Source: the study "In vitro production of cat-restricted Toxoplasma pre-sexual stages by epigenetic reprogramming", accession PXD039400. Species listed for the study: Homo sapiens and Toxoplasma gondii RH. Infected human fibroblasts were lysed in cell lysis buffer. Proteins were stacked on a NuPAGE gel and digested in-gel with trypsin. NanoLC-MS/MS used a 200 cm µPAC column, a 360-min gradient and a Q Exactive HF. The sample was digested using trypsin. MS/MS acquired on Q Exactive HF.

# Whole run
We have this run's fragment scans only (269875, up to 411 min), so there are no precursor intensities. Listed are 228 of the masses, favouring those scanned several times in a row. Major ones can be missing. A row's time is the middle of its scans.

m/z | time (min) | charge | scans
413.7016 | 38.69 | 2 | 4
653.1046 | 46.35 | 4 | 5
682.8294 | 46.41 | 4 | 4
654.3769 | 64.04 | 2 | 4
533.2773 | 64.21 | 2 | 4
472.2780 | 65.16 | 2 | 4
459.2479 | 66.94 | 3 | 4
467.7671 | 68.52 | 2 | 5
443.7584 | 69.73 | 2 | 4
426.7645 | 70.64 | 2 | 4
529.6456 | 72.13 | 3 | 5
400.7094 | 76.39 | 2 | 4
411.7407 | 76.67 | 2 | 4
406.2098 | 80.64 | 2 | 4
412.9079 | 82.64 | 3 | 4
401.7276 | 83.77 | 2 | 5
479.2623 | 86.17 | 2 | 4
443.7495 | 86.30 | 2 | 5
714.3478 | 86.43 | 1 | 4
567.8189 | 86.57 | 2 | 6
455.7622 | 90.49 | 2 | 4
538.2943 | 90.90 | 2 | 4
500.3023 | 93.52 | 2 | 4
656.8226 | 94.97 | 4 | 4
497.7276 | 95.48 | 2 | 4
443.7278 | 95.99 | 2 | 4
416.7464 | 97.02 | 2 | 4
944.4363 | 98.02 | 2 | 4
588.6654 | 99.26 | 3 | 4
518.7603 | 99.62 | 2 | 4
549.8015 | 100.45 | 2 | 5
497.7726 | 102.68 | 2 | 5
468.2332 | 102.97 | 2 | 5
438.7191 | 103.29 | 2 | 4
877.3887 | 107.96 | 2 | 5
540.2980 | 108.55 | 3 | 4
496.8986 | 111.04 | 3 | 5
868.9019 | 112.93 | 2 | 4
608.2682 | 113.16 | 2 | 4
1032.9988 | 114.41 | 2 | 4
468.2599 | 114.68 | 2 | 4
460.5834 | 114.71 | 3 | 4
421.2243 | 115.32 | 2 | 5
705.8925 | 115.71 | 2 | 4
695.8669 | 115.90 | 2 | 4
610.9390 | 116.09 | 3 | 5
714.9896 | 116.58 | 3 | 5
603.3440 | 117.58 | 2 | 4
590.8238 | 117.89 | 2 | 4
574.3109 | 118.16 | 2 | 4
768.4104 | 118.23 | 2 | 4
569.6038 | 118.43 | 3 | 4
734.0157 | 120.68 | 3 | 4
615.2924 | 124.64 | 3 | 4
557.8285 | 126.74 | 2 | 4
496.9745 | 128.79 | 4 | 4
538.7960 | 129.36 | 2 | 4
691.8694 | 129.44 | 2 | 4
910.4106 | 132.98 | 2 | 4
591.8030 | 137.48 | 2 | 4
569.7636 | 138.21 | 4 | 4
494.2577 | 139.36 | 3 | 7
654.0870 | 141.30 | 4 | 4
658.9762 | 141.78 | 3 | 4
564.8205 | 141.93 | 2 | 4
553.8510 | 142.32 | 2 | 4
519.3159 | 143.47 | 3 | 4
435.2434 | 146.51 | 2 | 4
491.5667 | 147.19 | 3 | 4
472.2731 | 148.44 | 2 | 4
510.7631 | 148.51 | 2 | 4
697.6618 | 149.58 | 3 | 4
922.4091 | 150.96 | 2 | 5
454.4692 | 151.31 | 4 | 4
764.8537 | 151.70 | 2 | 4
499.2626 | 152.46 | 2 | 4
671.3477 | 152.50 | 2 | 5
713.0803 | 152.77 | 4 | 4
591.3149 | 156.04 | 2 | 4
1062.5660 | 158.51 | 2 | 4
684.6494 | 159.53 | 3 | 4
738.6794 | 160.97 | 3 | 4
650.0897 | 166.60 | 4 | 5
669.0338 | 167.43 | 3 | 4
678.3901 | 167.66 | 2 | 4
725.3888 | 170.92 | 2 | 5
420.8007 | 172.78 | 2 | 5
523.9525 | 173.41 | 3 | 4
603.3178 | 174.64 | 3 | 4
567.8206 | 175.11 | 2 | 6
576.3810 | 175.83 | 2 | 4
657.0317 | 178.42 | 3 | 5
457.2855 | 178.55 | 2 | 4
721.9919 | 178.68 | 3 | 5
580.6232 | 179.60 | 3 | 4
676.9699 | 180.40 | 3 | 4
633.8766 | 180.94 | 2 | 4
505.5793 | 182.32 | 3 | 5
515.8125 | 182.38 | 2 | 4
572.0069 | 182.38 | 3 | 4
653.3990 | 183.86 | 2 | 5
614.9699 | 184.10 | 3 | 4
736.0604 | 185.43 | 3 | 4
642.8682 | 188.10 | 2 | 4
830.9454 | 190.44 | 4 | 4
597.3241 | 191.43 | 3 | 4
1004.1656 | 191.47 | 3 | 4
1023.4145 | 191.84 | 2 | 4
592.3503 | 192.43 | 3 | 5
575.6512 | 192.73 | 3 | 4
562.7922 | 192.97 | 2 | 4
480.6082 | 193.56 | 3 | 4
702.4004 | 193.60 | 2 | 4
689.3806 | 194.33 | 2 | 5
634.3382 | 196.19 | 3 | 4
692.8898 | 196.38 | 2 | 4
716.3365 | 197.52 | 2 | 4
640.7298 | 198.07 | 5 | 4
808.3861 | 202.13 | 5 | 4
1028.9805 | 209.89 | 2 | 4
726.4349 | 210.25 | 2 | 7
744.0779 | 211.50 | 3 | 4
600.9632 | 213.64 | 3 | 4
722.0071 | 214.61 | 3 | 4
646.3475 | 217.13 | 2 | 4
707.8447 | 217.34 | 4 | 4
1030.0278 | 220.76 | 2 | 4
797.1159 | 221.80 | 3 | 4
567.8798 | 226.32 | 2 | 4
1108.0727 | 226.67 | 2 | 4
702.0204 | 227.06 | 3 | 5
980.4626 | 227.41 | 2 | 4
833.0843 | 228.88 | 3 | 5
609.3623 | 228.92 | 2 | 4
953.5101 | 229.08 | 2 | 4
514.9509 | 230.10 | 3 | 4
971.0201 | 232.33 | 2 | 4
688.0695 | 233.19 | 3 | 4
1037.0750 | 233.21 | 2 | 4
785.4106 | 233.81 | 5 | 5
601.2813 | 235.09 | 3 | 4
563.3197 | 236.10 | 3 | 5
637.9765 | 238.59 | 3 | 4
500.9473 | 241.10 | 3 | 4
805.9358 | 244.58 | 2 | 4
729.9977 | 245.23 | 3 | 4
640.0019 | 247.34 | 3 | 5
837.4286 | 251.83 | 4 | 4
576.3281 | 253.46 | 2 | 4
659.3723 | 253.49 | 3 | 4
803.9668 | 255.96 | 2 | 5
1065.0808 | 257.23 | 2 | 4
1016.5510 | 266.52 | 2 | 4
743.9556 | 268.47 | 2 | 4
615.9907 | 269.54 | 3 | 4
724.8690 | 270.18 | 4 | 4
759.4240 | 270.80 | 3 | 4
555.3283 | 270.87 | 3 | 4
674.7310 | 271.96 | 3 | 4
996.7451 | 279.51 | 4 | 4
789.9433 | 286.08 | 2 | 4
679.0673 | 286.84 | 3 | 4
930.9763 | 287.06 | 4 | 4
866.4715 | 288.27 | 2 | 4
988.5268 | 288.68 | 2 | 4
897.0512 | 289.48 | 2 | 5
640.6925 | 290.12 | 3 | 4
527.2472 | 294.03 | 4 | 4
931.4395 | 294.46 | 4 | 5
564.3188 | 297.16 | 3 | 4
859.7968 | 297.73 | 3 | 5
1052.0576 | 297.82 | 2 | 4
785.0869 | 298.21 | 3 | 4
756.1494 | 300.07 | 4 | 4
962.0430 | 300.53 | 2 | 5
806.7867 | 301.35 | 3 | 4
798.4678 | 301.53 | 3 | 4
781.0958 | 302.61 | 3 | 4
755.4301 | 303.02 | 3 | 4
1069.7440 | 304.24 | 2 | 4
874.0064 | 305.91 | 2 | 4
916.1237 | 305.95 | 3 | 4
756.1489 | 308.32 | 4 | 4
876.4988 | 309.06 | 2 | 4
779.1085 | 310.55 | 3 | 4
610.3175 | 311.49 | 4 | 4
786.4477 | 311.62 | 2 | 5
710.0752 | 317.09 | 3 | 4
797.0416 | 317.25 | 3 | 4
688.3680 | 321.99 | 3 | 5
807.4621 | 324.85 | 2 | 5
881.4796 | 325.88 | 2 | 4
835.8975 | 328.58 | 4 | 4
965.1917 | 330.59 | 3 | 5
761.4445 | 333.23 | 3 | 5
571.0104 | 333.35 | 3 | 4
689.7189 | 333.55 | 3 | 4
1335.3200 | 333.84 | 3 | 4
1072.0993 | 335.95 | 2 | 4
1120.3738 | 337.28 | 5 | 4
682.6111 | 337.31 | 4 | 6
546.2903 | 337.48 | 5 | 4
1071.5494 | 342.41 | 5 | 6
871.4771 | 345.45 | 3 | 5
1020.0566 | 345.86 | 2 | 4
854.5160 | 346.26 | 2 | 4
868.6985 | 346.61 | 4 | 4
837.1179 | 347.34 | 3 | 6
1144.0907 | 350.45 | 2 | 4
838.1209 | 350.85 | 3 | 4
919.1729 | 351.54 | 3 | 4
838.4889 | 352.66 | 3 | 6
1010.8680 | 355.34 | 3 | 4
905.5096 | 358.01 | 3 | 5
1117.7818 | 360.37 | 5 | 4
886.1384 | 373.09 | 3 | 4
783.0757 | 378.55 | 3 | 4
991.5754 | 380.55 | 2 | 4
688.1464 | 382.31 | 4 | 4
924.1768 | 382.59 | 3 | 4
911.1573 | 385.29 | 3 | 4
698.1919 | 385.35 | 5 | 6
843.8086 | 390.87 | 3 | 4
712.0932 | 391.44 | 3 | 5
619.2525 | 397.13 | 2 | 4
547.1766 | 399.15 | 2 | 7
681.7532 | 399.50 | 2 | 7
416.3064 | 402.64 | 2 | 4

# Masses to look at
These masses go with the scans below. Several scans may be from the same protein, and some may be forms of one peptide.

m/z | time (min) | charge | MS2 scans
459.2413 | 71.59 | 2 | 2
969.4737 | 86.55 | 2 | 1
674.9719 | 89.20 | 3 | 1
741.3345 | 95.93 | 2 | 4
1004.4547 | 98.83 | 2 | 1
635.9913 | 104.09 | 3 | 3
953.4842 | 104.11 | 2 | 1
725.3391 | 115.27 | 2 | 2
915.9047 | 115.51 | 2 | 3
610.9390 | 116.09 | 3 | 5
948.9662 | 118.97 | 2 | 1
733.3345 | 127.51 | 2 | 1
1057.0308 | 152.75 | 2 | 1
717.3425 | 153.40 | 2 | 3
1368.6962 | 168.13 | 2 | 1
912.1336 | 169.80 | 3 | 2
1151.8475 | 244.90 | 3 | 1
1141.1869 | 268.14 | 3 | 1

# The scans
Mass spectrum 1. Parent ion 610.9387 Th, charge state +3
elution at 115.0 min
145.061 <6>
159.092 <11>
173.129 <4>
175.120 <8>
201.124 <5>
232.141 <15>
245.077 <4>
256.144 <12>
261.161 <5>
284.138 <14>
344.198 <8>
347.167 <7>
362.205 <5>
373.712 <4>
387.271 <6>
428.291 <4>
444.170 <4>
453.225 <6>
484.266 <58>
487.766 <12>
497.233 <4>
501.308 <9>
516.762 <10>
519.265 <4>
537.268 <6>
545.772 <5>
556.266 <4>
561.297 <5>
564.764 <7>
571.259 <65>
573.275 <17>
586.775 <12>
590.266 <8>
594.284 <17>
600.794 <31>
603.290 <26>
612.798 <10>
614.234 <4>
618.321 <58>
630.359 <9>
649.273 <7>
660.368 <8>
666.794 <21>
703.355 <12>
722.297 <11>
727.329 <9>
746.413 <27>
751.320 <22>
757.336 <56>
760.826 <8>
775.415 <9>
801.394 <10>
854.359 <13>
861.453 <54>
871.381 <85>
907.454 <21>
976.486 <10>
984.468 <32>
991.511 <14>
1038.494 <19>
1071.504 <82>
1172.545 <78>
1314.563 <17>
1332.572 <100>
Assigned peaks: 175.120: y1 +R | 232.141: y2 +G | 347.167: y3 +D | 571.259: y5 +SH | 757.336: y6 +W | 871.381: y7 +N | 984.468: y8 +L | 1071.504: y9 +S | 1172.545: y10 +T | 586.775: y10++ | 1332.572: y11 +C[+57.0215] | 666.794: y11++ | 145.061: b2 +SG | 854.359: y7-NH3 | 1314.563: y11-H2O | 751.320: y12-NH3++ | 173.129: SL-CO internal | 201.124: SL internal | 256.144: PW-CO internal | 284.138: PW internal | 444.170: PWC[+57.0215] internal | 159.092: Imm-W
ID: SGAPWC[+57.0215]TSLNWSHDGR
Match confidence: 0.99
Protein: Guanine nucleotide-binding protein (BN1205_037410, A0A0F7VB49, Toxoplasma gondii)

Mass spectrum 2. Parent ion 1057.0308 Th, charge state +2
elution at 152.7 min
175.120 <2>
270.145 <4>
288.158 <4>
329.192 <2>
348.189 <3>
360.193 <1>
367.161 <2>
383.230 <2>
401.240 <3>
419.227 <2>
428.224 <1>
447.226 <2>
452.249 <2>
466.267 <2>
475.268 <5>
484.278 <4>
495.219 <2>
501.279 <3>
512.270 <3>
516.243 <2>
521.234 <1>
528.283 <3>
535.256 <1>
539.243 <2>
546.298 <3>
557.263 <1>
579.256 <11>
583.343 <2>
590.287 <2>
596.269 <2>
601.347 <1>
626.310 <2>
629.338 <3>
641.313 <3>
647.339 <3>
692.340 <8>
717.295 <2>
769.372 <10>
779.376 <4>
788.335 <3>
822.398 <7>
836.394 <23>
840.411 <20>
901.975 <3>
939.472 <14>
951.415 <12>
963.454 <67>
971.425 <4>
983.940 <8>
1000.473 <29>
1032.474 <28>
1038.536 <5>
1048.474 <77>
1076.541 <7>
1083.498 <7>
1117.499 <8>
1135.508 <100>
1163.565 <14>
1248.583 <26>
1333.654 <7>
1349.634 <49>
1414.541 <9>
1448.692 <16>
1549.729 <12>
Assigned peaks: 348.189: y4 | 419.227: y5 +A | 579.256: y6 +C[+57.0215] | 692.340: y7 +L | 779.376: y8 +S | 836.394: y9 +G | 951.415: y10 +D | 1048.474: y11 +P | 1135.508: y12 +S | 1248.583: y13 +I | 1349.634: y14 +T | 1448.692: y15 +V | 1549.729: y16 +T | 288.158: b3 +TSV | 401.240: b4 +L | 1117.499: y12-H2O | 270.145: b3-H2O | 383.230: b4-H2O | 546.298: b5-H2O | 647.339: b6-H2O
ID: TSVLYTVTISPDGSLC[+57.0215]ASGGK
Match confidence: 0.99
Protein: Guanine nucleotide-binding protein (BN1205_037410, A0A0F7VB49, Toxoplasma gondii)

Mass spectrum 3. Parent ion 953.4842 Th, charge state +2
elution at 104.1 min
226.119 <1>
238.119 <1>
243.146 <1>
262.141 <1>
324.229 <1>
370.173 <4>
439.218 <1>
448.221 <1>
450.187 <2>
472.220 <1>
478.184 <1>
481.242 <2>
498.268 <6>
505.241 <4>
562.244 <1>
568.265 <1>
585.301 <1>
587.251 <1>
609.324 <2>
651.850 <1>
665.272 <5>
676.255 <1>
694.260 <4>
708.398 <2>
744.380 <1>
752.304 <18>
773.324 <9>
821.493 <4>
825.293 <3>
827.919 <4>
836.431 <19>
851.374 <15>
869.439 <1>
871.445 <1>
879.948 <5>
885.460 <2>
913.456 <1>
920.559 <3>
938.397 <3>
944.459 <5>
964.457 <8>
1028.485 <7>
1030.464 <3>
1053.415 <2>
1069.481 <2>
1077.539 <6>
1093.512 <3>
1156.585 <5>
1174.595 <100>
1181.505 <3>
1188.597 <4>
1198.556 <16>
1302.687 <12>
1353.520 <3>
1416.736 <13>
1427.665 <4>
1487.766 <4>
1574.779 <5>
Assigned peaks: 262.141: y2 +DK | 448.221: y3 +W | 505.241: y4 +G | 665.272: y5 +C[+57.0215] | 752.304: y6 +S | 851.374: y7 +V | 964.457: y8 +I | 1077.539: y9 +L | 1174.595: y10 +P | 1302.687: y11 +K | 651.850: y11++ | 1416.736: y12 +N | 1487.766: y13 +A | 744.380: y13++ | 836.431: y15++ +PS | 879.948: y16++ +S | 1156.585: y10-H2O | 827.919: y15-NH3++ | 472.220: b5-H2O | 587.251: b6-NH3 | 243.146: NK internal | 324.229: PLI internal | 370.173: PSAN internal | 498.268: PSANK internal
ID: FSPSANKPLIVSC[+57.0215]GWDK
Match confidence: 0.99
Protein: Guanine nucleotide-binding protein (BN1205_037410, A0A0F7VB49, Toxoplasma gondii)

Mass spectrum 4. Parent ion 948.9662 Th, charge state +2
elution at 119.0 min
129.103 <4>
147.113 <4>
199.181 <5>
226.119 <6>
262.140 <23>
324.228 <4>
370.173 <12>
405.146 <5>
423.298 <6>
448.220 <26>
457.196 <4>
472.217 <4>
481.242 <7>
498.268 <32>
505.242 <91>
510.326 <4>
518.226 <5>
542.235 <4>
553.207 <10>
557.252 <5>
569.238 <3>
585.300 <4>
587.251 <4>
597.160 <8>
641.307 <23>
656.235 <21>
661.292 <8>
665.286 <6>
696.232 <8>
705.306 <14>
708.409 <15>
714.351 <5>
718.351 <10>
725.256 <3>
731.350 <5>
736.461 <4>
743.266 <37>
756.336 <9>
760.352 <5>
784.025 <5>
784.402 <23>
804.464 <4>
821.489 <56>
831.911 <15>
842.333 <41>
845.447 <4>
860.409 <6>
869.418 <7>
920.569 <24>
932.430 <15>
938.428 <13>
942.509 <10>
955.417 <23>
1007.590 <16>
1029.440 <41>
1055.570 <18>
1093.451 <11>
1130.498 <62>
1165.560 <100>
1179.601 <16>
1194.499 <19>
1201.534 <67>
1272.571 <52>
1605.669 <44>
Against scan 3, the neutral mass is about 9.04 Da lighter. The peaks in common include scan 3's y2, y3 and y4. Shifted by that mass: that scan's y5 to 656.235, y6 to 743.266, y7 to 842.333, y8 to 955.417, y10 to 1165.560.
Assigned peaks: 147.113: y1 +K | 262.140: y2 +D | 448.220: y3 +W | 505.242: y4 +G | 656.235: y5 +C[+47.9847] | 743.266: y6 +S | 842.333: y7 +V | 955.417: y8 +I | 1165.560: y10 +PL | 831.911: y15++ | 942.509: b9 | 129.103: y1-H2O | 725.256: y6-H2O | 731.350: y13-NH3++ | 472.217: b5-H2O | 587.251: b6-NH3 | 714.351: b7-H2O | 324.228: PLI internal | 370.173: PSAN internal | 423.298: PLIV internal | 498.268: PSANK internal | 510.326: PLIVS internal
ID: FSPSANKPLIVSC[+47.9847]GWDK
Match confidence: 0.90
Protein: Guanine nucleotide-binding protein (BN1205_037410, A0A0F7VB49, Toxoplasma gondii)

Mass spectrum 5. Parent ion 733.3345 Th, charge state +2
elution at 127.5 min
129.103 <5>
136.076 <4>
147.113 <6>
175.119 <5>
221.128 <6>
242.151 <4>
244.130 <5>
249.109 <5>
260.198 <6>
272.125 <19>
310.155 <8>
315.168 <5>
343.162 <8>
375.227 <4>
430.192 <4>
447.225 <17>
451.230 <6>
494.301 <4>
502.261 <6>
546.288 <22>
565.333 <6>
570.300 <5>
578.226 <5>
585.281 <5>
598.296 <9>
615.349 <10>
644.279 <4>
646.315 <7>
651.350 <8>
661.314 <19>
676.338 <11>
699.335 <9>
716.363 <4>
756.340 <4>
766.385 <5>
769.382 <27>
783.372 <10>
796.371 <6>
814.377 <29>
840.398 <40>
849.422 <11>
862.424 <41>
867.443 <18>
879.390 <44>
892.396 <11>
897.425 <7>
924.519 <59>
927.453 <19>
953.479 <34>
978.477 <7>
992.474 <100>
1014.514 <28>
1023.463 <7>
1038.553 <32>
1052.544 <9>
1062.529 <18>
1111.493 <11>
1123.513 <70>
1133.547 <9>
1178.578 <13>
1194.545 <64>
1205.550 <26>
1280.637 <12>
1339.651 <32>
Assigned peaks: 147.113: y1 +K | 447.225: y4 +NEG | 546.288: y5 +V | 661.314: y6 +D | 879.390: y7 +W[+31.9898] | 992.474: y8 +L | 1123.513: y9 +M | 1194.545: y10 +A | 272.125: b3 +DGV | 343.162: b4 +A | 129.103: y1-H2O | 315.168: y3-H2O | 430.192: y4-NH3 | 644.279: y6-NH3 | 244.130: a3 | 578.226: MLW[+31.9898]D internal
ID: DGVAMLW[+31.9898]DVNEGK
Match confidence: 0.90
Protein: Guanine nucleotide-binding protein (BN1205_037410, A0A0F7VB49, Toxoplasma gondii)

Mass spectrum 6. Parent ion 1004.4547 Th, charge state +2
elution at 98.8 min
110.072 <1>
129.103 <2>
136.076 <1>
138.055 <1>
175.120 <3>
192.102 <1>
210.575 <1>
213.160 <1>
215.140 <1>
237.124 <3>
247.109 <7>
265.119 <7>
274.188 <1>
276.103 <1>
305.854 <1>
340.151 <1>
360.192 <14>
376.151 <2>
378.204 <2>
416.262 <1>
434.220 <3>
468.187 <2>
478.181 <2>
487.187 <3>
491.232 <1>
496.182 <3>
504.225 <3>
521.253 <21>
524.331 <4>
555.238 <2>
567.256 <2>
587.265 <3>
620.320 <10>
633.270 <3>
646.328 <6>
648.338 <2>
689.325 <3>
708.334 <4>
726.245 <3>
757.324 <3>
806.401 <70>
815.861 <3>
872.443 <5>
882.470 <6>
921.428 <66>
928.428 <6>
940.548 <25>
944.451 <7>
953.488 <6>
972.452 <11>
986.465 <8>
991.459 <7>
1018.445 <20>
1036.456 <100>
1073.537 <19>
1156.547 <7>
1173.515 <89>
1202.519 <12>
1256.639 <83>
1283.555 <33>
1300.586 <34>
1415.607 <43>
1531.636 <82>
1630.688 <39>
Assigned peaks: 175.120: y1 +R | 274.188: y2 +V | 434.220: y3 +C[+57.0215] | 521.253: y4 +S | 620.320: y5 +V | 806.401: y6 +W | 921.428: y7 +D | 1036.456: y8 +N[+0.9840] | 1173.515: y9 +H | 587.265: y9++ | 1531.636: y12 +DDQ | 1630.688: y13 +V | 815.861: y13++ | 265.119: b2 +YT | 378.204: b3 +I | 972.452: b8 | 504.225: y4-NH3 | 1018.445: y8-H2O | 1283.555: y10-H2O | 247.109: b2-H2O | 360.192: b3-H2O | 237.124: a2 | 944.451: a8 | 213.160: IV internal | 215.140: TI internal | 496.182: DDQH internal | 110.072: Imm-H | 136.076: Imm-Y
ID: YTIVDDQHN[+0.9840]DWVSC[+57.0215]VR
Match confidence: 0.99
Protein: Guanine nucleotide-binding protein (BN1205_037410, A0A0F7VB49, Toxoplasma gondii)

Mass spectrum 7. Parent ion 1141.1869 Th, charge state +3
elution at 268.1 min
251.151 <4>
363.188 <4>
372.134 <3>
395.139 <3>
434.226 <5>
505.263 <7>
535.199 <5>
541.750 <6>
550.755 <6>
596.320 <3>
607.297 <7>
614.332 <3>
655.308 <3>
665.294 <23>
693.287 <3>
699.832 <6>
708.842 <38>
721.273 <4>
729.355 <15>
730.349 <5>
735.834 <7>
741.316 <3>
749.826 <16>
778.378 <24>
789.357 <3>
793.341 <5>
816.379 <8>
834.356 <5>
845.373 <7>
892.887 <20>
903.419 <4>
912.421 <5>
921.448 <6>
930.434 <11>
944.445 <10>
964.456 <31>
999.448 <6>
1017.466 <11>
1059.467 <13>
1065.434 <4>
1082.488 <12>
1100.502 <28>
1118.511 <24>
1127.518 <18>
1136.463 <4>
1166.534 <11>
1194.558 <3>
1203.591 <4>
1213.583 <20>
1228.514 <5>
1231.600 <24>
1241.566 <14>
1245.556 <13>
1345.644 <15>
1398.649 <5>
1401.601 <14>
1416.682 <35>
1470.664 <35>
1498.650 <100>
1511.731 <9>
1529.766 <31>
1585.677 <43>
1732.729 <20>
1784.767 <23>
Assigned peaks: 363.188: y3 +TDK | 434.226: y4 +A | 505.263: y5 +A | 665.294: y6 +C[+57.0215] | 778.378: y7 +L | 964.456: y8 +W | 1127.518: y9 +Y | 1241.566: y10 +N | 1401.601: y11 +C[+57.0215] | 1498.650: y12 +P | 749.826: y12++ | 1585.677: y13 +S | 793.341: y13++ | 251.151: b2 +HL | 614.332: b5 +YSL | 729.355: b6 +D | 930.434: b8 +SN | 1017.466: b9 +S | 1118.511: b10 +T | 1231.600: b11 +I | 1345.644: b12 +N | 1416.682: b13 +A | 708.842: b13++ | 1529.766: b14 +L | 741.316: y12-NH3++ | 596.320: b5-H2O | 912.421: b8-H2O | 999.448: b9-H2O | 1100.502: b10-H2O | 550.755: b10-H2O++ | 1213.583: b11-H2O | 607.297: b11-H2O++ | 699.832: b13-H2O++ | 1082.488: b19-NH3++ | 372.134: PC[+57.0215]N internal | 395.139: C[+57.0215]FS internal | 535.199: PC[+57.0215]NY internal | 721.273: PC[+57.0215]NYW internal
ID: HLYSLDSNSTINALC[+57.0215]FSPC[+57.0215]NYWLC[+57.0215]AATDK
Match confidence: 0.99
Protein: Guanine nucleotide-binding protein (BN1205_037410, A0A0F7VB49, Toxoplasma gondii)

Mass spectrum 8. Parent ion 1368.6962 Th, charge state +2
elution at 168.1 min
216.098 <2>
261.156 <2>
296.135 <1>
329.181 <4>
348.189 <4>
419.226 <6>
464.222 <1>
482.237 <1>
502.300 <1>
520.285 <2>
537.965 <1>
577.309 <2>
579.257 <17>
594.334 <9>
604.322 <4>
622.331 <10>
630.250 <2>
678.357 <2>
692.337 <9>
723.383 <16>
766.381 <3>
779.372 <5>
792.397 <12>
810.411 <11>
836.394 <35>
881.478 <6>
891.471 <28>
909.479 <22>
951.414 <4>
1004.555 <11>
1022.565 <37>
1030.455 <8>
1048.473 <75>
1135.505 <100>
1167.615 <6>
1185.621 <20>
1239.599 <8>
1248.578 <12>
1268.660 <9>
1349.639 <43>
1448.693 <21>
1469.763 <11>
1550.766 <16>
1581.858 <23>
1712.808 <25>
Assigned peaks: 261.156: y3 +GGK | 348.189: y4 +S | 419.226: y5 +A | 579.257: y6 +C[+57.0215] | 692.337: y7 +L | 779.372: y8 +S | 836.394: y9 +G | 951.414: y10 +D | 1048.473: y11 +P | 1135.505: y12 +S | 1248.578: y13 +I | 1349.639: y14 +T | 1448.693: y15 +V | 1712.808: y17 +YT | 216.098: b2 +TN | 329.181: b3 +L | 622.331: b6 +VGH | 723.383: b7 +T | 810.411: b8 +S | 909.479: b9 +V | 1022.565: b10 +L | 1185.621: b11 +Y | 1030.455: y11-H2O | 766.381: y16-H2O++ | 604.322: b6-H2O | 792.397: b8-H2O | 891.471: b9-H2O | 1004.555: b10-H2O | 1167.615: b11-H2O | 1268.660: b12-H2O | 1469.763: b14-NH3 | 1581.858: b15-H2O | 594.334: a6 | 881.478: a9 | 296.135: GHT internal
ID: TNLVGHTSVLYTVTISPDGSLC[+57.0215]ASGGK with an M+2 precursor
Match confidence: 0.99
Protein: Guanine nucleotide-binding protein (BN1205_037410, A0A0F7VB49, Toxoplasma gondii)

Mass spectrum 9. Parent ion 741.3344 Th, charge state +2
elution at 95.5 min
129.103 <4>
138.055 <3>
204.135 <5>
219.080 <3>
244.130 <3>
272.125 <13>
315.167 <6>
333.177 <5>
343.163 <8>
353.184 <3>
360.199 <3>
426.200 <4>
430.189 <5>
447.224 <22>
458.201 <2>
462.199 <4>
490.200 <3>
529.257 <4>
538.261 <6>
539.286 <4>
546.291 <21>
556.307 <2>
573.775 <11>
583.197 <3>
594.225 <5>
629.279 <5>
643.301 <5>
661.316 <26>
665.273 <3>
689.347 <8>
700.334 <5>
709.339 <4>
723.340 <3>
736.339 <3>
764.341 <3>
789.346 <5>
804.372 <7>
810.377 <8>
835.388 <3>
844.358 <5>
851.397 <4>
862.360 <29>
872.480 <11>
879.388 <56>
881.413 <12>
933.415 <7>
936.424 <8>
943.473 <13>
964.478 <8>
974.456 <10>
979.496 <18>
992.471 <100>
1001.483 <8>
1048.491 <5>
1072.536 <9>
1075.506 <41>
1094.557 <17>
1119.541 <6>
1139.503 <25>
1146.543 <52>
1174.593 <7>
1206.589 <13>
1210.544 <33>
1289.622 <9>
Relative to scan 5, this peptide measures about 16.00 Da heavier. The peaks in common include that scan's b3, b4, y4, y5, y6, y7 and y8. Shifted by that mass: that scan's y9 to 1139.503, y10 to 1210.544.
Assigned peaks: 204.135: y2 +GK | 333.177: y3 +E | 447.224: y4 +N | 546.291: y5 +V | 661.316: y6 +D | 879.388: y7 +W[+31.9898] | 992.471: y8 +L | 1139.503: y9 +M[+15.9949] | 1210.544: y10 +A | 272.125: b3 +DGV | 343.163: b4 +A | 490.200: b5 +M[+15.9949] | 129.103: y1-H2O | 315.167: y3-H2O | 643.301: y6-H2O | 862.360: y7-NH3 | 974.456: y8-H2O | 1075.506: y9-CH4SO | 1146.543: y10-CH4SO | 426.200: b5-CH4SO | 539.286: b6-CH4SO | 244.130: a3 | 462.199: a5 | 709.339: precursor-CH4SO++ | 219.080: AM[+15.9949] internal | 594.225: M[+15.9949]LW[+31.9898]D internal
ID: DGVAM[+15.9949]LW[+31.9898]DVNEGK
Match confidence: 0.90
Protein: Guanine nucleotide-binding protein (BN1205_037410, A0A0F7VB49, Toxoplasma gondii)

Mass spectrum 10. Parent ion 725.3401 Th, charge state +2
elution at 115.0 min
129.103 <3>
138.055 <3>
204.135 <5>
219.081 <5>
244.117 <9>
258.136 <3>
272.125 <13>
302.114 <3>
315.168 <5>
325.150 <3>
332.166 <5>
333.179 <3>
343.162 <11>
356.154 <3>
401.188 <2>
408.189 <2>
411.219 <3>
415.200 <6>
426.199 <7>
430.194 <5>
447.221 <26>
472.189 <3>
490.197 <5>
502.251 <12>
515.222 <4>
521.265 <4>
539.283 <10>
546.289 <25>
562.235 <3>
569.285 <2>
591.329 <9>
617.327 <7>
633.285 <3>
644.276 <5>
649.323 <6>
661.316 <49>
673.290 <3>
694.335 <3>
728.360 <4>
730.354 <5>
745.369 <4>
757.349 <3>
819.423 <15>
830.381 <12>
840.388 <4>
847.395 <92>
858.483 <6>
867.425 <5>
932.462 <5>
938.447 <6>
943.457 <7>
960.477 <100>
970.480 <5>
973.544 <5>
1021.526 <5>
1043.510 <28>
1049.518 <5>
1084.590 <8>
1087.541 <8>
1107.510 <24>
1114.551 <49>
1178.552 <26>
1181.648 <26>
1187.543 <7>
Compared with scan 9, the neutral mass is about 31.99 Da lighter. Recurring here: scan 9's b3, b4, b5, y2, y3, y4, y5 and y6. Moved by the same mass: scan 9's y7 to 847.395, y8 to 960.477, y9 to 1107.510, y10 to 1178.552.
Assigned peaks: 204.135: y2 +GK | 333.179: y3 +E | 447.221: y4 +N | 546.289: y5 +V | 661.316: y6 +D | 847.395: y7 +W | 960.477: y8 +L | 1107.510: y9 +M[+15.9949] | 1178.552: y10 +A | 272.125: b3 +DGV | 343.162: b4 +A | 490.197: b5 +M[+15.9949] | 129.103: y1-H2O | 315.168: y3-H2O | 430.194: y4-NH3 | 415.200: y7-H2O++ | 943.457: y8-NH3 | 1043.510: y9-CH4SO | 1114.551: y10-CH4SO | 325.150: b4-H2O | 426.199: b5-CH4SO | 472.189: b5-H2O | 539.283: b6-CH4SO | 840.388: b8-CH4SO | 219.081: AM[+15.9949] internal | 302.114: WD internal | 332.166: AM[+15.9949]L internal | 515.222: WDVN internal | 562.235: M[+15.9949]LWD internal
ID: DGVAM[+15.9949]LWDVNEGK
Match confidence: 0.99
Protein: Guanine nucleotide-binding protein (BN1205_037410, A0A0F7VB49, Toxoplasma gondii)

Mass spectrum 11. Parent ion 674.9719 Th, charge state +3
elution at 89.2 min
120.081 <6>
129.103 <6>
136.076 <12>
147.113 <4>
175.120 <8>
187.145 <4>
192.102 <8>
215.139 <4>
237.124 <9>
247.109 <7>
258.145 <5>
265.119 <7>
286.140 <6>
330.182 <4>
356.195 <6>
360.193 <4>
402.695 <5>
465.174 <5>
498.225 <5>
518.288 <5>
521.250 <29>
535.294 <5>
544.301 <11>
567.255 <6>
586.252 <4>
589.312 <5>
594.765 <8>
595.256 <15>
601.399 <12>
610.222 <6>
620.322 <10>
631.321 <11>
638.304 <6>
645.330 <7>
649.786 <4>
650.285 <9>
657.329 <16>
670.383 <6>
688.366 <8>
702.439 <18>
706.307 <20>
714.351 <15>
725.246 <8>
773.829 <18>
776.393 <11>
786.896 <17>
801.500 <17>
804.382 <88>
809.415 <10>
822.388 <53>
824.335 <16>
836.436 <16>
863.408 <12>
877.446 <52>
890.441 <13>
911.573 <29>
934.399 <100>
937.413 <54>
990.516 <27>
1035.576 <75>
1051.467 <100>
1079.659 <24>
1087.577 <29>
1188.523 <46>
Relative to scan 6, the neutral mass is about 15.00 Da heavier. The peaks in common include scan 6's b2, y1, y4 and y5. Moved by the same mass, divided by the ion's charge: scan 6's y8 to 1051.467, y9 to 1188.523, y9++ to 594.765.
Assigned peaks: 175.120: y1 +R | 521.250: y4 +SC[+57.0215]V | 620.322: y5 +V | 822.388: y6 +W[+15.9949] | 937.413: y7 +D | 1051.467: y8 +N | 1188.523: y9 +H | 594.765: y9++ | 773.829: y12++ +DDQ | 265.119: b2 +YT | 804.382: y6-H2O | 402.695: y6-H2O++ | 586.252: y9-NH3++ | 649.786: y10-H2O++ | 650.285: y10-NH3++ | 247.109: b2-H2O | 360.193: b3-H2O | 237.124: a2 | 187.145: TI-CO internal | 215.139: TI internal | 136.076: Imm-Y
ID: YTIVDDQHNDW[+15.9949]VSC[+57.0215]VR
Match confidence: 0.90
Protein: Guanine nucleotide-binding protein (BN1205_037410, A0A0F7VB49, Toxoplasma gondii)

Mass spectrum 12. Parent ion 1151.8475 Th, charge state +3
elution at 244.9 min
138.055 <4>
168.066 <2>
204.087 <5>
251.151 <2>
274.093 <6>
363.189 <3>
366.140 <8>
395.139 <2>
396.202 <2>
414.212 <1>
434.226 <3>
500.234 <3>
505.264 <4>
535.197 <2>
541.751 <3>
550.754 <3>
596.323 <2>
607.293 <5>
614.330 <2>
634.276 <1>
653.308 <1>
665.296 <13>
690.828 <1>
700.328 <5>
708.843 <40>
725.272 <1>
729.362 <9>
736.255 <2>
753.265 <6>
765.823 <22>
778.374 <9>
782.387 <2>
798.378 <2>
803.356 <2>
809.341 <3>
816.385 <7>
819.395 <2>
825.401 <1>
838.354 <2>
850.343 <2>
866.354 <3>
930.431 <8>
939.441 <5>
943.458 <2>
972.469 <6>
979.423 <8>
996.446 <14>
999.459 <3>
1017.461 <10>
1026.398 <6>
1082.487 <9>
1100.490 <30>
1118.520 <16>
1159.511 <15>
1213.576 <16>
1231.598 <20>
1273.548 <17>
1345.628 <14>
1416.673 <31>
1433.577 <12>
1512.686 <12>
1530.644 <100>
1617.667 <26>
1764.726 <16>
Against scan 7, this peptide measures about 31.98 Da heavier. Shared peaks include scan 7's b12, b13, b13++, y3, y4, y5, y6 and y7. Shifted by that mass: that scan's y8 to 996.446, y9 to 1159.511, y10 to 1273.548, y11 to 1433.577, y12 to 1530.644.
Assigned peaks: 363.189: y3 +TDK | 434.226: y4 +A | 505.264: y5 +A | 665.296: y6 +C[+57.0215] | 778.374: y7 +L | 996.446: y8 +W[+31.9898] | 1159.511: y9 +Y | 1273.548: y10 +N | 1433.577: y11 +C[+57.0215] | 1530.644: y12 +P | 765.823: y12++ | 1617.667: y13 +S | 809.341: y13++ | 1764.726: y14 +F | 251.151: b2 +HL | 414.212: b3 +Y | 614.330: b5 +SL | 729.362: b6 +D | 816.385: b7 +S | 930.431: b8 +N | 1017.461: b9 +S | 1118.520: b10 +T | 1231.598: b11 +I | 1345.628: b12 +N | 1416.673: b13 +A | 708.843: b13++ | 979.423: y8-NH3 | 396.202: b3-H2O | 596.323: b5-H2O | 798.378: b7-H2O | 999.459: b9-H2O | 500.234: b9-H2O++ | 1100.490: b10-H2O | 550.754: b10-H2O++ | 1213.576: b11-H2O | 607.293: b11-H2O++ | 700.328: b13-NH3++ | 1082.487: b19-NH3++ | 395.139: C[+57.0215]FS internal | 535.197: PC[+57.0215]NY internal | 753.265: PC[+57.0215]NYW[+31.9898] internal | 866.354: PC[+57.0215]NYW[+31.9898]L internal
ID: HLYSLDSNSTINALC[+57.0215]FSPC[+57.0215]NYW[+31.9898]LC[+57.0215]AATDK
Match confidence: 0.90
Protein: Guanine nucleotide-binding protein (BN1205_037410, A0A0F7VB49, Toxoplasma gondii)

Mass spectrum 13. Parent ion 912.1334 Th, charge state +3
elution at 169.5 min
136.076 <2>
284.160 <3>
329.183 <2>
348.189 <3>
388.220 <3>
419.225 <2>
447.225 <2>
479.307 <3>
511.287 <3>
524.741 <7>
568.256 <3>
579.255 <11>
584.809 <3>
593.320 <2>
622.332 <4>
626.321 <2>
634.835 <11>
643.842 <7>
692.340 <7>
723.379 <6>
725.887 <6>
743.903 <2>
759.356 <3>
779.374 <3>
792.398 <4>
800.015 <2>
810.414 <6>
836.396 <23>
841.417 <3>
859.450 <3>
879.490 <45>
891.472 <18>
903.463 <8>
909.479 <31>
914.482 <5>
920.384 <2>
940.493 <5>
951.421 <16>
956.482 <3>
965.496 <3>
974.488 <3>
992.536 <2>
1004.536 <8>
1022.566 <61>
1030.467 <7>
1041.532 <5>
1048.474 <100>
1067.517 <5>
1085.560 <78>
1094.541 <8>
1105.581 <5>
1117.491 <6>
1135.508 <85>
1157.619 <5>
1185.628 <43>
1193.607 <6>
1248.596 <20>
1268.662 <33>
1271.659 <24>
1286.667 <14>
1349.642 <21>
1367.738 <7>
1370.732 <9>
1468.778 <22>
Relative to scan 2, this peptide measures about 621.33 Da heavier. Shared peaks include scan 2's y7, y8, y9, y10, y11, y12, y13 and y14. Moved by the same mass: scan 2's b3 to 909.479 (b9 here), b4 to 1022.566 (b10 here).
Assigned peaks: 348.189: y4 | 419.225: y5 +A | 579.255: y6 +C[+57.0215] | 692.340: y7 +L | 779.374: y8 +S | 836.396: y9 +G | 951.421: y10 +D | 1048.474: y11 +P | 524.741: y11++ | 1135.508: y12 +S | 568.256: y12++ | 1248.596: y13 +I | 1349.642: y14 +T | 329.183: b3 +TNL | 622.332: b6 +VGH | 723.379: b7 +T | 810.414: b8 +S | 909.479: b9 +V | 1022.566: b10 +L | 1185.628: b11 +Y | 593.320: b11++ | 1286.667: b12 +T | 643.842: b12++ | 743.903: b14++ +VT | 1030.467: y11-H2O | 1117.491: y12-H2O | 792.398: b8-H2O | 891.472: b9-H2O | 584.809: b11-NH3++ | 1268.662: b12-H2O | 634.835: b12-H2O++ | 1367.738: b13-H2O | 1468.778: b14-H2O | 136.076: Imm-Y
ID: TNLVGHTSVLYTVTISPDGSLC[+57.0215]ASGGK
Match confidence: 0.99
Protein: Guanine nucleotide-binding protein (BN1205_037410, A0A0F7VB49, Toxoplasma gondii)

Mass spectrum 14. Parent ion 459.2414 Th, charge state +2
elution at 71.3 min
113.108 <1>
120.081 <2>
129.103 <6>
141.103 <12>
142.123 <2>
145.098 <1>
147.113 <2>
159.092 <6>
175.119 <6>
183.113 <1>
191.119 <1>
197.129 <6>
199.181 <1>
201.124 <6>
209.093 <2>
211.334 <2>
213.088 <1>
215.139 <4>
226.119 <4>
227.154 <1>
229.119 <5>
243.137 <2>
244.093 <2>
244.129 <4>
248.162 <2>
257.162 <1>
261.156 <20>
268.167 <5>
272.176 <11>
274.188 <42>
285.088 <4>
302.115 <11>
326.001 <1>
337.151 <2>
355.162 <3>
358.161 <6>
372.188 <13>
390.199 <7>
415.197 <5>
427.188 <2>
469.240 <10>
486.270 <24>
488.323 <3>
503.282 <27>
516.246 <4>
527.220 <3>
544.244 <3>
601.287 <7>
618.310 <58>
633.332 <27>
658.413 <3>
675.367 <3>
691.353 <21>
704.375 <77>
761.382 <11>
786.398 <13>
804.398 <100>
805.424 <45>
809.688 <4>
Assigned peaks: 147.113: y1 +K | 261.156: y2 +N | 390.199: y3 +E | 503.282: y4 +L | 618.310: y5 +D | 804.398: y6 +W | 415.197: b3 +IWD | 129.103: y1-H2O | 244.129: y2-NH3 | 372.188: y3-H2O | 243.137: y4-H2O++ | 601.287: y5-NH3 | 272.176: a2 | 358.161: DLE internal | 544.244: WDLE internal | 159.092: Imm-W
ID: IWDLENK
Match confidence: 0.99
Protein: Guanine nucleotide-binding protein (BN1205_037410, A0A0F7VB49, Toxoplasma gondii)

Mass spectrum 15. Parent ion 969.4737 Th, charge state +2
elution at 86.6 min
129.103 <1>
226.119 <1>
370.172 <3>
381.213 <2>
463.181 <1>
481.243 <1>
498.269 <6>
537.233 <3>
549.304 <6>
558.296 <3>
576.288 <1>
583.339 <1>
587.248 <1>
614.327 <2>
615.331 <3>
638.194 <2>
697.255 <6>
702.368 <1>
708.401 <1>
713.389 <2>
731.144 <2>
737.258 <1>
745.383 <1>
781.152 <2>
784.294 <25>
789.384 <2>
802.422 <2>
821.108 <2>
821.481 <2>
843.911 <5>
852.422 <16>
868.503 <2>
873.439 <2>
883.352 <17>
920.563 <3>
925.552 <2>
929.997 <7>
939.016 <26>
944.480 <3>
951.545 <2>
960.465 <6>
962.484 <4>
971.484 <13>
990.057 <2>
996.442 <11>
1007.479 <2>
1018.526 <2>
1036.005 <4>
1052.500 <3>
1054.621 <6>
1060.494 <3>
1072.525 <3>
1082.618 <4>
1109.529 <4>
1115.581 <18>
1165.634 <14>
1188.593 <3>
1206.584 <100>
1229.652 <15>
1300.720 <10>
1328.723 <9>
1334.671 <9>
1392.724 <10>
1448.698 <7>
Relative to scan 3, the neutral mass is about 31.98 Da heavier. Moved by the same mass: that scan's y4 to 537.233, y5 to 697.255, y6 to 784.294, y7 to 883.352, y8 to 996.442.
Assigned peaks: 537.233: y4 | 697.255: y5 +C[+57.0215] | 784.294: y6 +S | 883.352: y7 +V | 996.442: y8 +I | 1109.529: y9 +L | 1206.584: y10 +P | 1334.671: y11 +K | 1448.698: y12 +N | 852.422: y15++ +PSA | 129.103: y1-H2O | 463.181: y3-NH3 | 1188.593: y10-H2O | 843.911: y15-NH3++ | 587.248: b6-NH3 | 960.465: precursor-H2O++ | 370.172: PSAN internal | 498.269: PSANK internal
ID: FSPSANKPLIVSC[+57.0215]GW[+31.9898]DK
Match confidence: 0.85
Other contenders: other - 0.15
Protein: Guanine nucleotide-binding protein (BN1205_037410, A0A0F7VB49, Toxoplasma gondii)

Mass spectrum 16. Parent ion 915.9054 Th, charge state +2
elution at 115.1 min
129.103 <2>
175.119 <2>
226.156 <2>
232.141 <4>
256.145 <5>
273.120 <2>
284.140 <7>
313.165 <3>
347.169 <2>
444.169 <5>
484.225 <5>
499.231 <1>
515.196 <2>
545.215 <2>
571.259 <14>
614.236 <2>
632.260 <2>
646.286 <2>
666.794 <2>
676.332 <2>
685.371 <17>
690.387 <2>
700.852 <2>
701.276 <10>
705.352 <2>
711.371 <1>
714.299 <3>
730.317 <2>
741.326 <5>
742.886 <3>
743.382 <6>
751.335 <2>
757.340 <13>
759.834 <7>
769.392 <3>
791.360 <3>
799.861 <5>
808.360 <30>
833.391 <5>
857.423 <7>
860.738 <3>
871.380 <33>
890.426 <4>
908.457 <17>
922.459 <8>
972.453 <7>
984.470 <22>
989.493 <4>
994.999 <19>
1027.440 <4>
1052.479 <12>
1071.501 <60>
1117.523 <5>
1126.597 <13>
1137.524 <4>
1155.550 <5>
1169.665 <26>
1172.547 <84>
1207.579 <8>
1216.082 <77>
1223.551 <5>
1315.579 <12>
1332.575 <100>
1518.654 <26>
The same neutral mass as scan 1, at another charge and at about the same time. The peaks in common include that scan's y5, y6, y7, y8, y9, y10, y11 and y11++.
Assigned peaks: 175.119: y1 +R | 232.141: y2 +G | 347.169: y3 +D | 484.225: y4 +H | 571.259: y5 +S | 757.340: y6 +W | 871.380: y7 +N | 984.470: y8 +L | 1071.501: y9 +S | 1172.547: y10 +T | 1332.575: y11 +C[+57.0215] | 666.794: y11++ | 1518.654: y12 +W | 759.834: y12++ | 808.360: y13++ +P | 499.231: b5 | 256.145: PW-CO internal | 284.140: PW internal | 444.169: PWC[+57.0215] internal
ID: SGAPWC[+57.0215]TSLNWSHDGR
Match confidence: 0.99
Protein: Guanine nucleotide-binding protein (BN1205_037410, A0A0F7VB49, Toxoplasma gondii)

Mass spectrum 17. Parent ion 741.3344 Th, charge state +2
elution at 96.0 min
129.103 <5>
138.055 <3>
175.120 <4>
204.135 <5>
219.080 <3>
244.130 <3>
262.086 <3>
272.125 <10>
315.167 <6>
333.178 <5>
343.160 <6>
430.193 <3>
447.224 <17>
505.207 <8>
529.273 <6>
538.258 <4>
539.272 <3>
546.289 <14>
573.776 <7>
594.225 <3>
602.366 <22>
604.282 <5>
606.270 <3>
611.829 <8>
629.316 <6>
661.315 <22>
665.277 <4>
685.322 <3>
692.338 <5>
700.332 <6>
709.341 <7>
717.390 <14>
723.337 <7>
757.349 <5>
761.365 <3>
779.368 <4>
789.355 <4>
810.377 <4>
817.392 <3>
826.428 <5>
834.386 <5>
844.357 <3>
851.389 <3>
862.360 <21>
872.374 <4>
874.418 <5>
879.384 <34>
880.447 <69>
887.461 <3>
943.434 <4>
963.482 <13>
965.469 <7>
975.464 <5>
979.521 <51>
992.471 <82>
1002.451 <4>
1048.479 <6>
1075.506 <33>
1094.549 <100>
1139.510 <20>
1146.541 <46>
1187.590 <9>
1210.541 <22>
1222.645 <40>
Same precursor as scan 9. Shared peaks include that scan's y3, y4, y5, y6, y7, y8, y9 and y10.
Assigned peaks: 204.135: y2 +GK | 333.178: y3 +E | 447.224: y4 +N | 546.289: y5 +V | 661.315: y6 +D | 879.384: y7 +W[+31.9898] | 992.471: y8 +L | 1139.510: y9 +M[+15.9949] | 1210.541: y10 +A | 272.125: b3 +DGV | 343.160: b4 +A | 129.103: y1-H2O | 315.167: y3-H2O | 430.193: y4-NH3 | 862.360: y7-NH3 | 1075.506: y9-CH4SO | 1146.541: y10-CH4SO | 757.349: b7-CH4SO | 244.130: a3 | 594.225: M[+15.9949]LW[+31.9898]D internal
ID: DGVAM[+15.9949]LW[+31.9898]DVNEGK
Match confidence: 0.90
Protein: Guanine nucleotide-binding protein (BN1205_037410, A0A0F7VB49, Toxoplasma gondii)

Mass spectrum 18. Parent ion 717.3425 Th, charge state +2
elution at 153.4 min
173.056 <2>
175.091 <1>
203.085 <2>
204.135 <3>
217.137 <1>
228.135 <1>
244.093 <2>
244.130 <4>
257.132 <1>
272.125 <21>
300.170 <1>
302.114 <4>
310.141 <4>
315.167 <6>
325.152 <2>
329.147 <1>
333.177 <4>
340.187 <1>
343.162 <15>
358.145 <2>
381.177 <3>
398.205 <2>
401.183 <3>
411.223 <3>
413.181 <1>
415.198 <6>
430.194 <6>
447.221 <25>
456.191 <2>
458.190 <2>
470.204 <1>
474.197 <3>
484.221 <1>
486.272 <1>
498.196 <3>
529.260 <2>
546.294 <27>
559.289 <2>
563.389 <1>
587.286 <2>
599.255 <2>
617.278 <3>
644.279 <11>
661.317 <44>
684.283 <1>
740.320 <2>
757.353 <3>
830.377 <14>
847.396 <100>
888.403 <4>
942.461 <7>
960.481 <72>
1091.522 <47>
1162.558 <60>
Compared with scan 10, the neutral mass is about 16.00 Da lighter. Shared peaks include scan 10's b4, y2, y3, y4, y5, y6, y7 and y8. Shifted by that mass: that scan's y9 to 1091.522, y10 to 1162.558.
Assigned peaks: 204.135: y2 +GK | 333.177: y3 +E | 447.221: y4 +N | 546.294: y5 +V | 661.317: y6 +D | 847.396: y7 +W | 960.481: y8 +L | 1091.522: y9 +M | 1162.558: y10 +A | 173.056: b2 +DG | 272.125: b3 +V | 343.162: b4 +A | 587.286: b6 +ML | 315.167: y3-H2O | 430.194: y4-NH3 | 529.260: y5-NH3 | 830.377: y7-NH3 | 415.198: y7-H2O++ | 942.461: y8-H2O | 325.152: b4-H2O | 456.191: b5-H2O | 244.130: a3 | 559.289: a6 | 175.091: AM-CO internal | 203.085: AM internal | 228.135: GVA internal | 244.093: NE internal | 300.170: LW internal | 302.114: WD internal | 329.147: DVN internal | 401.183: WDV internal | 458.190: DVNE internal
ID: DGVAMLWDVNEGK
Match confidence: 0.99
Protein: Guanine nucleotide-binding protein (BN1205_037410, A0A0F7VB49, Toxoplasma gondii)

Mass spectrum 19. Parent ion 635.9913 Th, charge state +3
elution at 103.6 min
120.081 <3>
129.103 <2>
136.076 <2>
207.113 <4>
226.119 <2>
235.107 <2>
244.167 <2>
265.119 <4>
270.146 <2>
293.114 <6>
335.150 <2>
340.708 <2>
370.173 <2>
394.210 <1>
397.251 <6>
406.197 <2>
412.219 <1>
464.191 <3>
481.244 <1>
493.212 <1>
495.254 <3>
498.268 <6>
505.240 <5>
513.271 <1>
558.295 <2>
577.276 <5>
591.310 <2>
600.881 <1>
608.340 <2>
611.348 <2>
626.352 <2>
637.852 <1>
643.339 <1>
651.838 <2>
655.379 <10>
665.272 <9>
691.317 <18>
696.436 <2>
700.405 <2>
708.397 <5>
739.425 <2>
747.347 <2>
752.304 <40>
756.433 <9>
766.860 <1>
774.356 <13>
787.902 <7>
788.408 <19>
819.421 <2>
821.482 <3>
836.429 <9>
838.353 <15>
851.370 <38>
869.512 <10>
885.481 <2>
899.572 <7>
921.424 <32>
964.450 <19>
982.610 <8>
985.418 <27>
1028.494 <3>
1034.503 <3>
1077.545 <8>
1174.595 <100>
The same neutral mass as scan 3, at another charge. The peaks in common include scan 3's y4, y5, y6, y7, y8, y9, y10 and y15++.
Assigned peaks: 505.240: y4 | 665.272: y5 +C[+57.0215] | 752.304: y6 +S | 851.370: y7 +V | 964.450: y8 +I | 1077.545: y9 +L | 1174.595: y10 +P | 787.902: y14++ | 836.429: y15++ +P | 235.107: b2 +FS | 129.103: y1-H2O | 643.339: y11-NH3++ | 207.113: a2 | 370.173: PSAN internal | 498.268: PSANK internal | 120.081: Imm-F
ID: FSPSANKPLIVSC[+57.0215]GWDK
Match confidence: 0.99
Protein: Guanine nucleotide-binding protein (BN1205_037410, A0A0F7VB49, Toxoplasma gondii)
Probably mixed in: SSIFM[+15.9949]NLEC[+57.0215]R [z=2] - 335.150: y2 | 464.191: y3 | 577.276: y4 | 691.317: y5 | 838.353: y6 | 985.418: y7

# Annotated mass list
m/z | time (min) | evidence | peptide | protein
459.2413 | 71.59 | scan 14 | IWDLENK | Guanine nucleotide-binding protein (A0A0F7VB49)
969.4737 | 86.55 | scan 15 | FSPSANKPLIVSC[+57.0215]GW[+31.9898]DK | Guanine nucleotide-binding protein (A0A0F7VB49)
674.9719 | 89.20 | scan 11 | YTIVDDQHNDW[+15.9949]VSC[+57.0215]VR | Guanine nucleotide-binding protein (A0A0F7VB49)
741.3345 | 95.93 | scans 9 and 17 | DGVAM[+15.9949]LW[+31.9898]DVNEGK | Guanine nucleotide-binding protein (A0A0F7VB49)
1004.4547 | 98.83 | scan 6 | YTIVDDQHN[+0.9840]DWVSC[+57.0215]VR | Guanine nucleotide-binding protein (A0A0F7VB49)
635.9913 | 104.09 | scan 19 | FSPSANKPLIVSC[+57.0215]GWDK | Guanine nucleotide-binding protein (A0A0F7VB49)
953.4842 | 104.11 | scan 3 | FSPSANKPLIVSC[+57.0215]GWDK | Guanine nucleotide-binding protein (A0A0F7VB49)
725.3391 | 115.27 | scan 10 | DGVAM[+15.9949]LWDVNEGK | Guanine nucleotide-binding protein (A0A0F7VB49)
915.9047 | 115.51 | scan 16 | SGAPWC[+57.0215]TSLNWSHDGR | Guanine nucleotide-binding protein (A0A0F7VB49)
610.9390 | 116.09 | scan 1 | SGAPWC[+57.0215]TSLNWSHDGR | Guanine nucleotide-binding protein (A0A0F7VB49)
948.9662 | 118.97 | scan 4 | FSPSANKPLIVSC[+47.9847]GWDK | Guanine nucleotide-binding protein (A0A0F7VB49)
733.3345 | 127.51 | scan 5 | DGVAMLW[+31.9898]DVNEGK | Guanine nucleotide-binding protein (A0A0F7VB49)
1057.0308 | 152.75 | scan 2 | TSVLYTVTISPDGSLC[+57.0215]ASGGK | Guanine nucleotide-binding protein (A0A0F7VB49)
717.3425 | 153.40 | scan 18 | DGVAMLWDVNEGK | Guanine nucleotide-binding protein (A0A0F7VB49)
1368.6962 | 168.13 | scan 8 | TNLVGHTSVLYTVTISPDGSLC[+57.0215]ASGGK with an M+2 precursor | Guanine nucleotide-binding protein (A0A0F7VB49)
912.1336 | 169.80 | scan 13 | TNLVGHTSVLYTVTISPDGSLC[+57.0215]ASGGK | Guanine nucleotide-binding protein (A0A0F7VB49)
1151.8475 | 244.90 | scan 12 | HLYSLDSNSTINALC[+57.0215]FSPC[+57.0215]NYW[+31.9898]LC[+57.0215]AATDK | Guanine nucleotide-binding protein (A0A0F7VB49)
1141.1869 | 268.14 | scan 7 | HLYSLDSNSTINALC[+57.0215]FSPC[+57.0215]NYWLC[+57.0215]AATDK | Guanine nucleotide-binding protein (A0A0F7VB49)

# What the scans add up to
- Scans 1, 2, 3, 4, 5, 6, 7, 8, 9, 10, 11, 12, 13, 14, 15, 16, 17, 18 and 19: 8 peptides of Guanine nucleotide-binding protein (BN1205_037410, A0A0F7VB49, Toxoplasma gondii). These scans cover residues 145-177, 191-259, 263-269 and 283-298 of its 321 residues.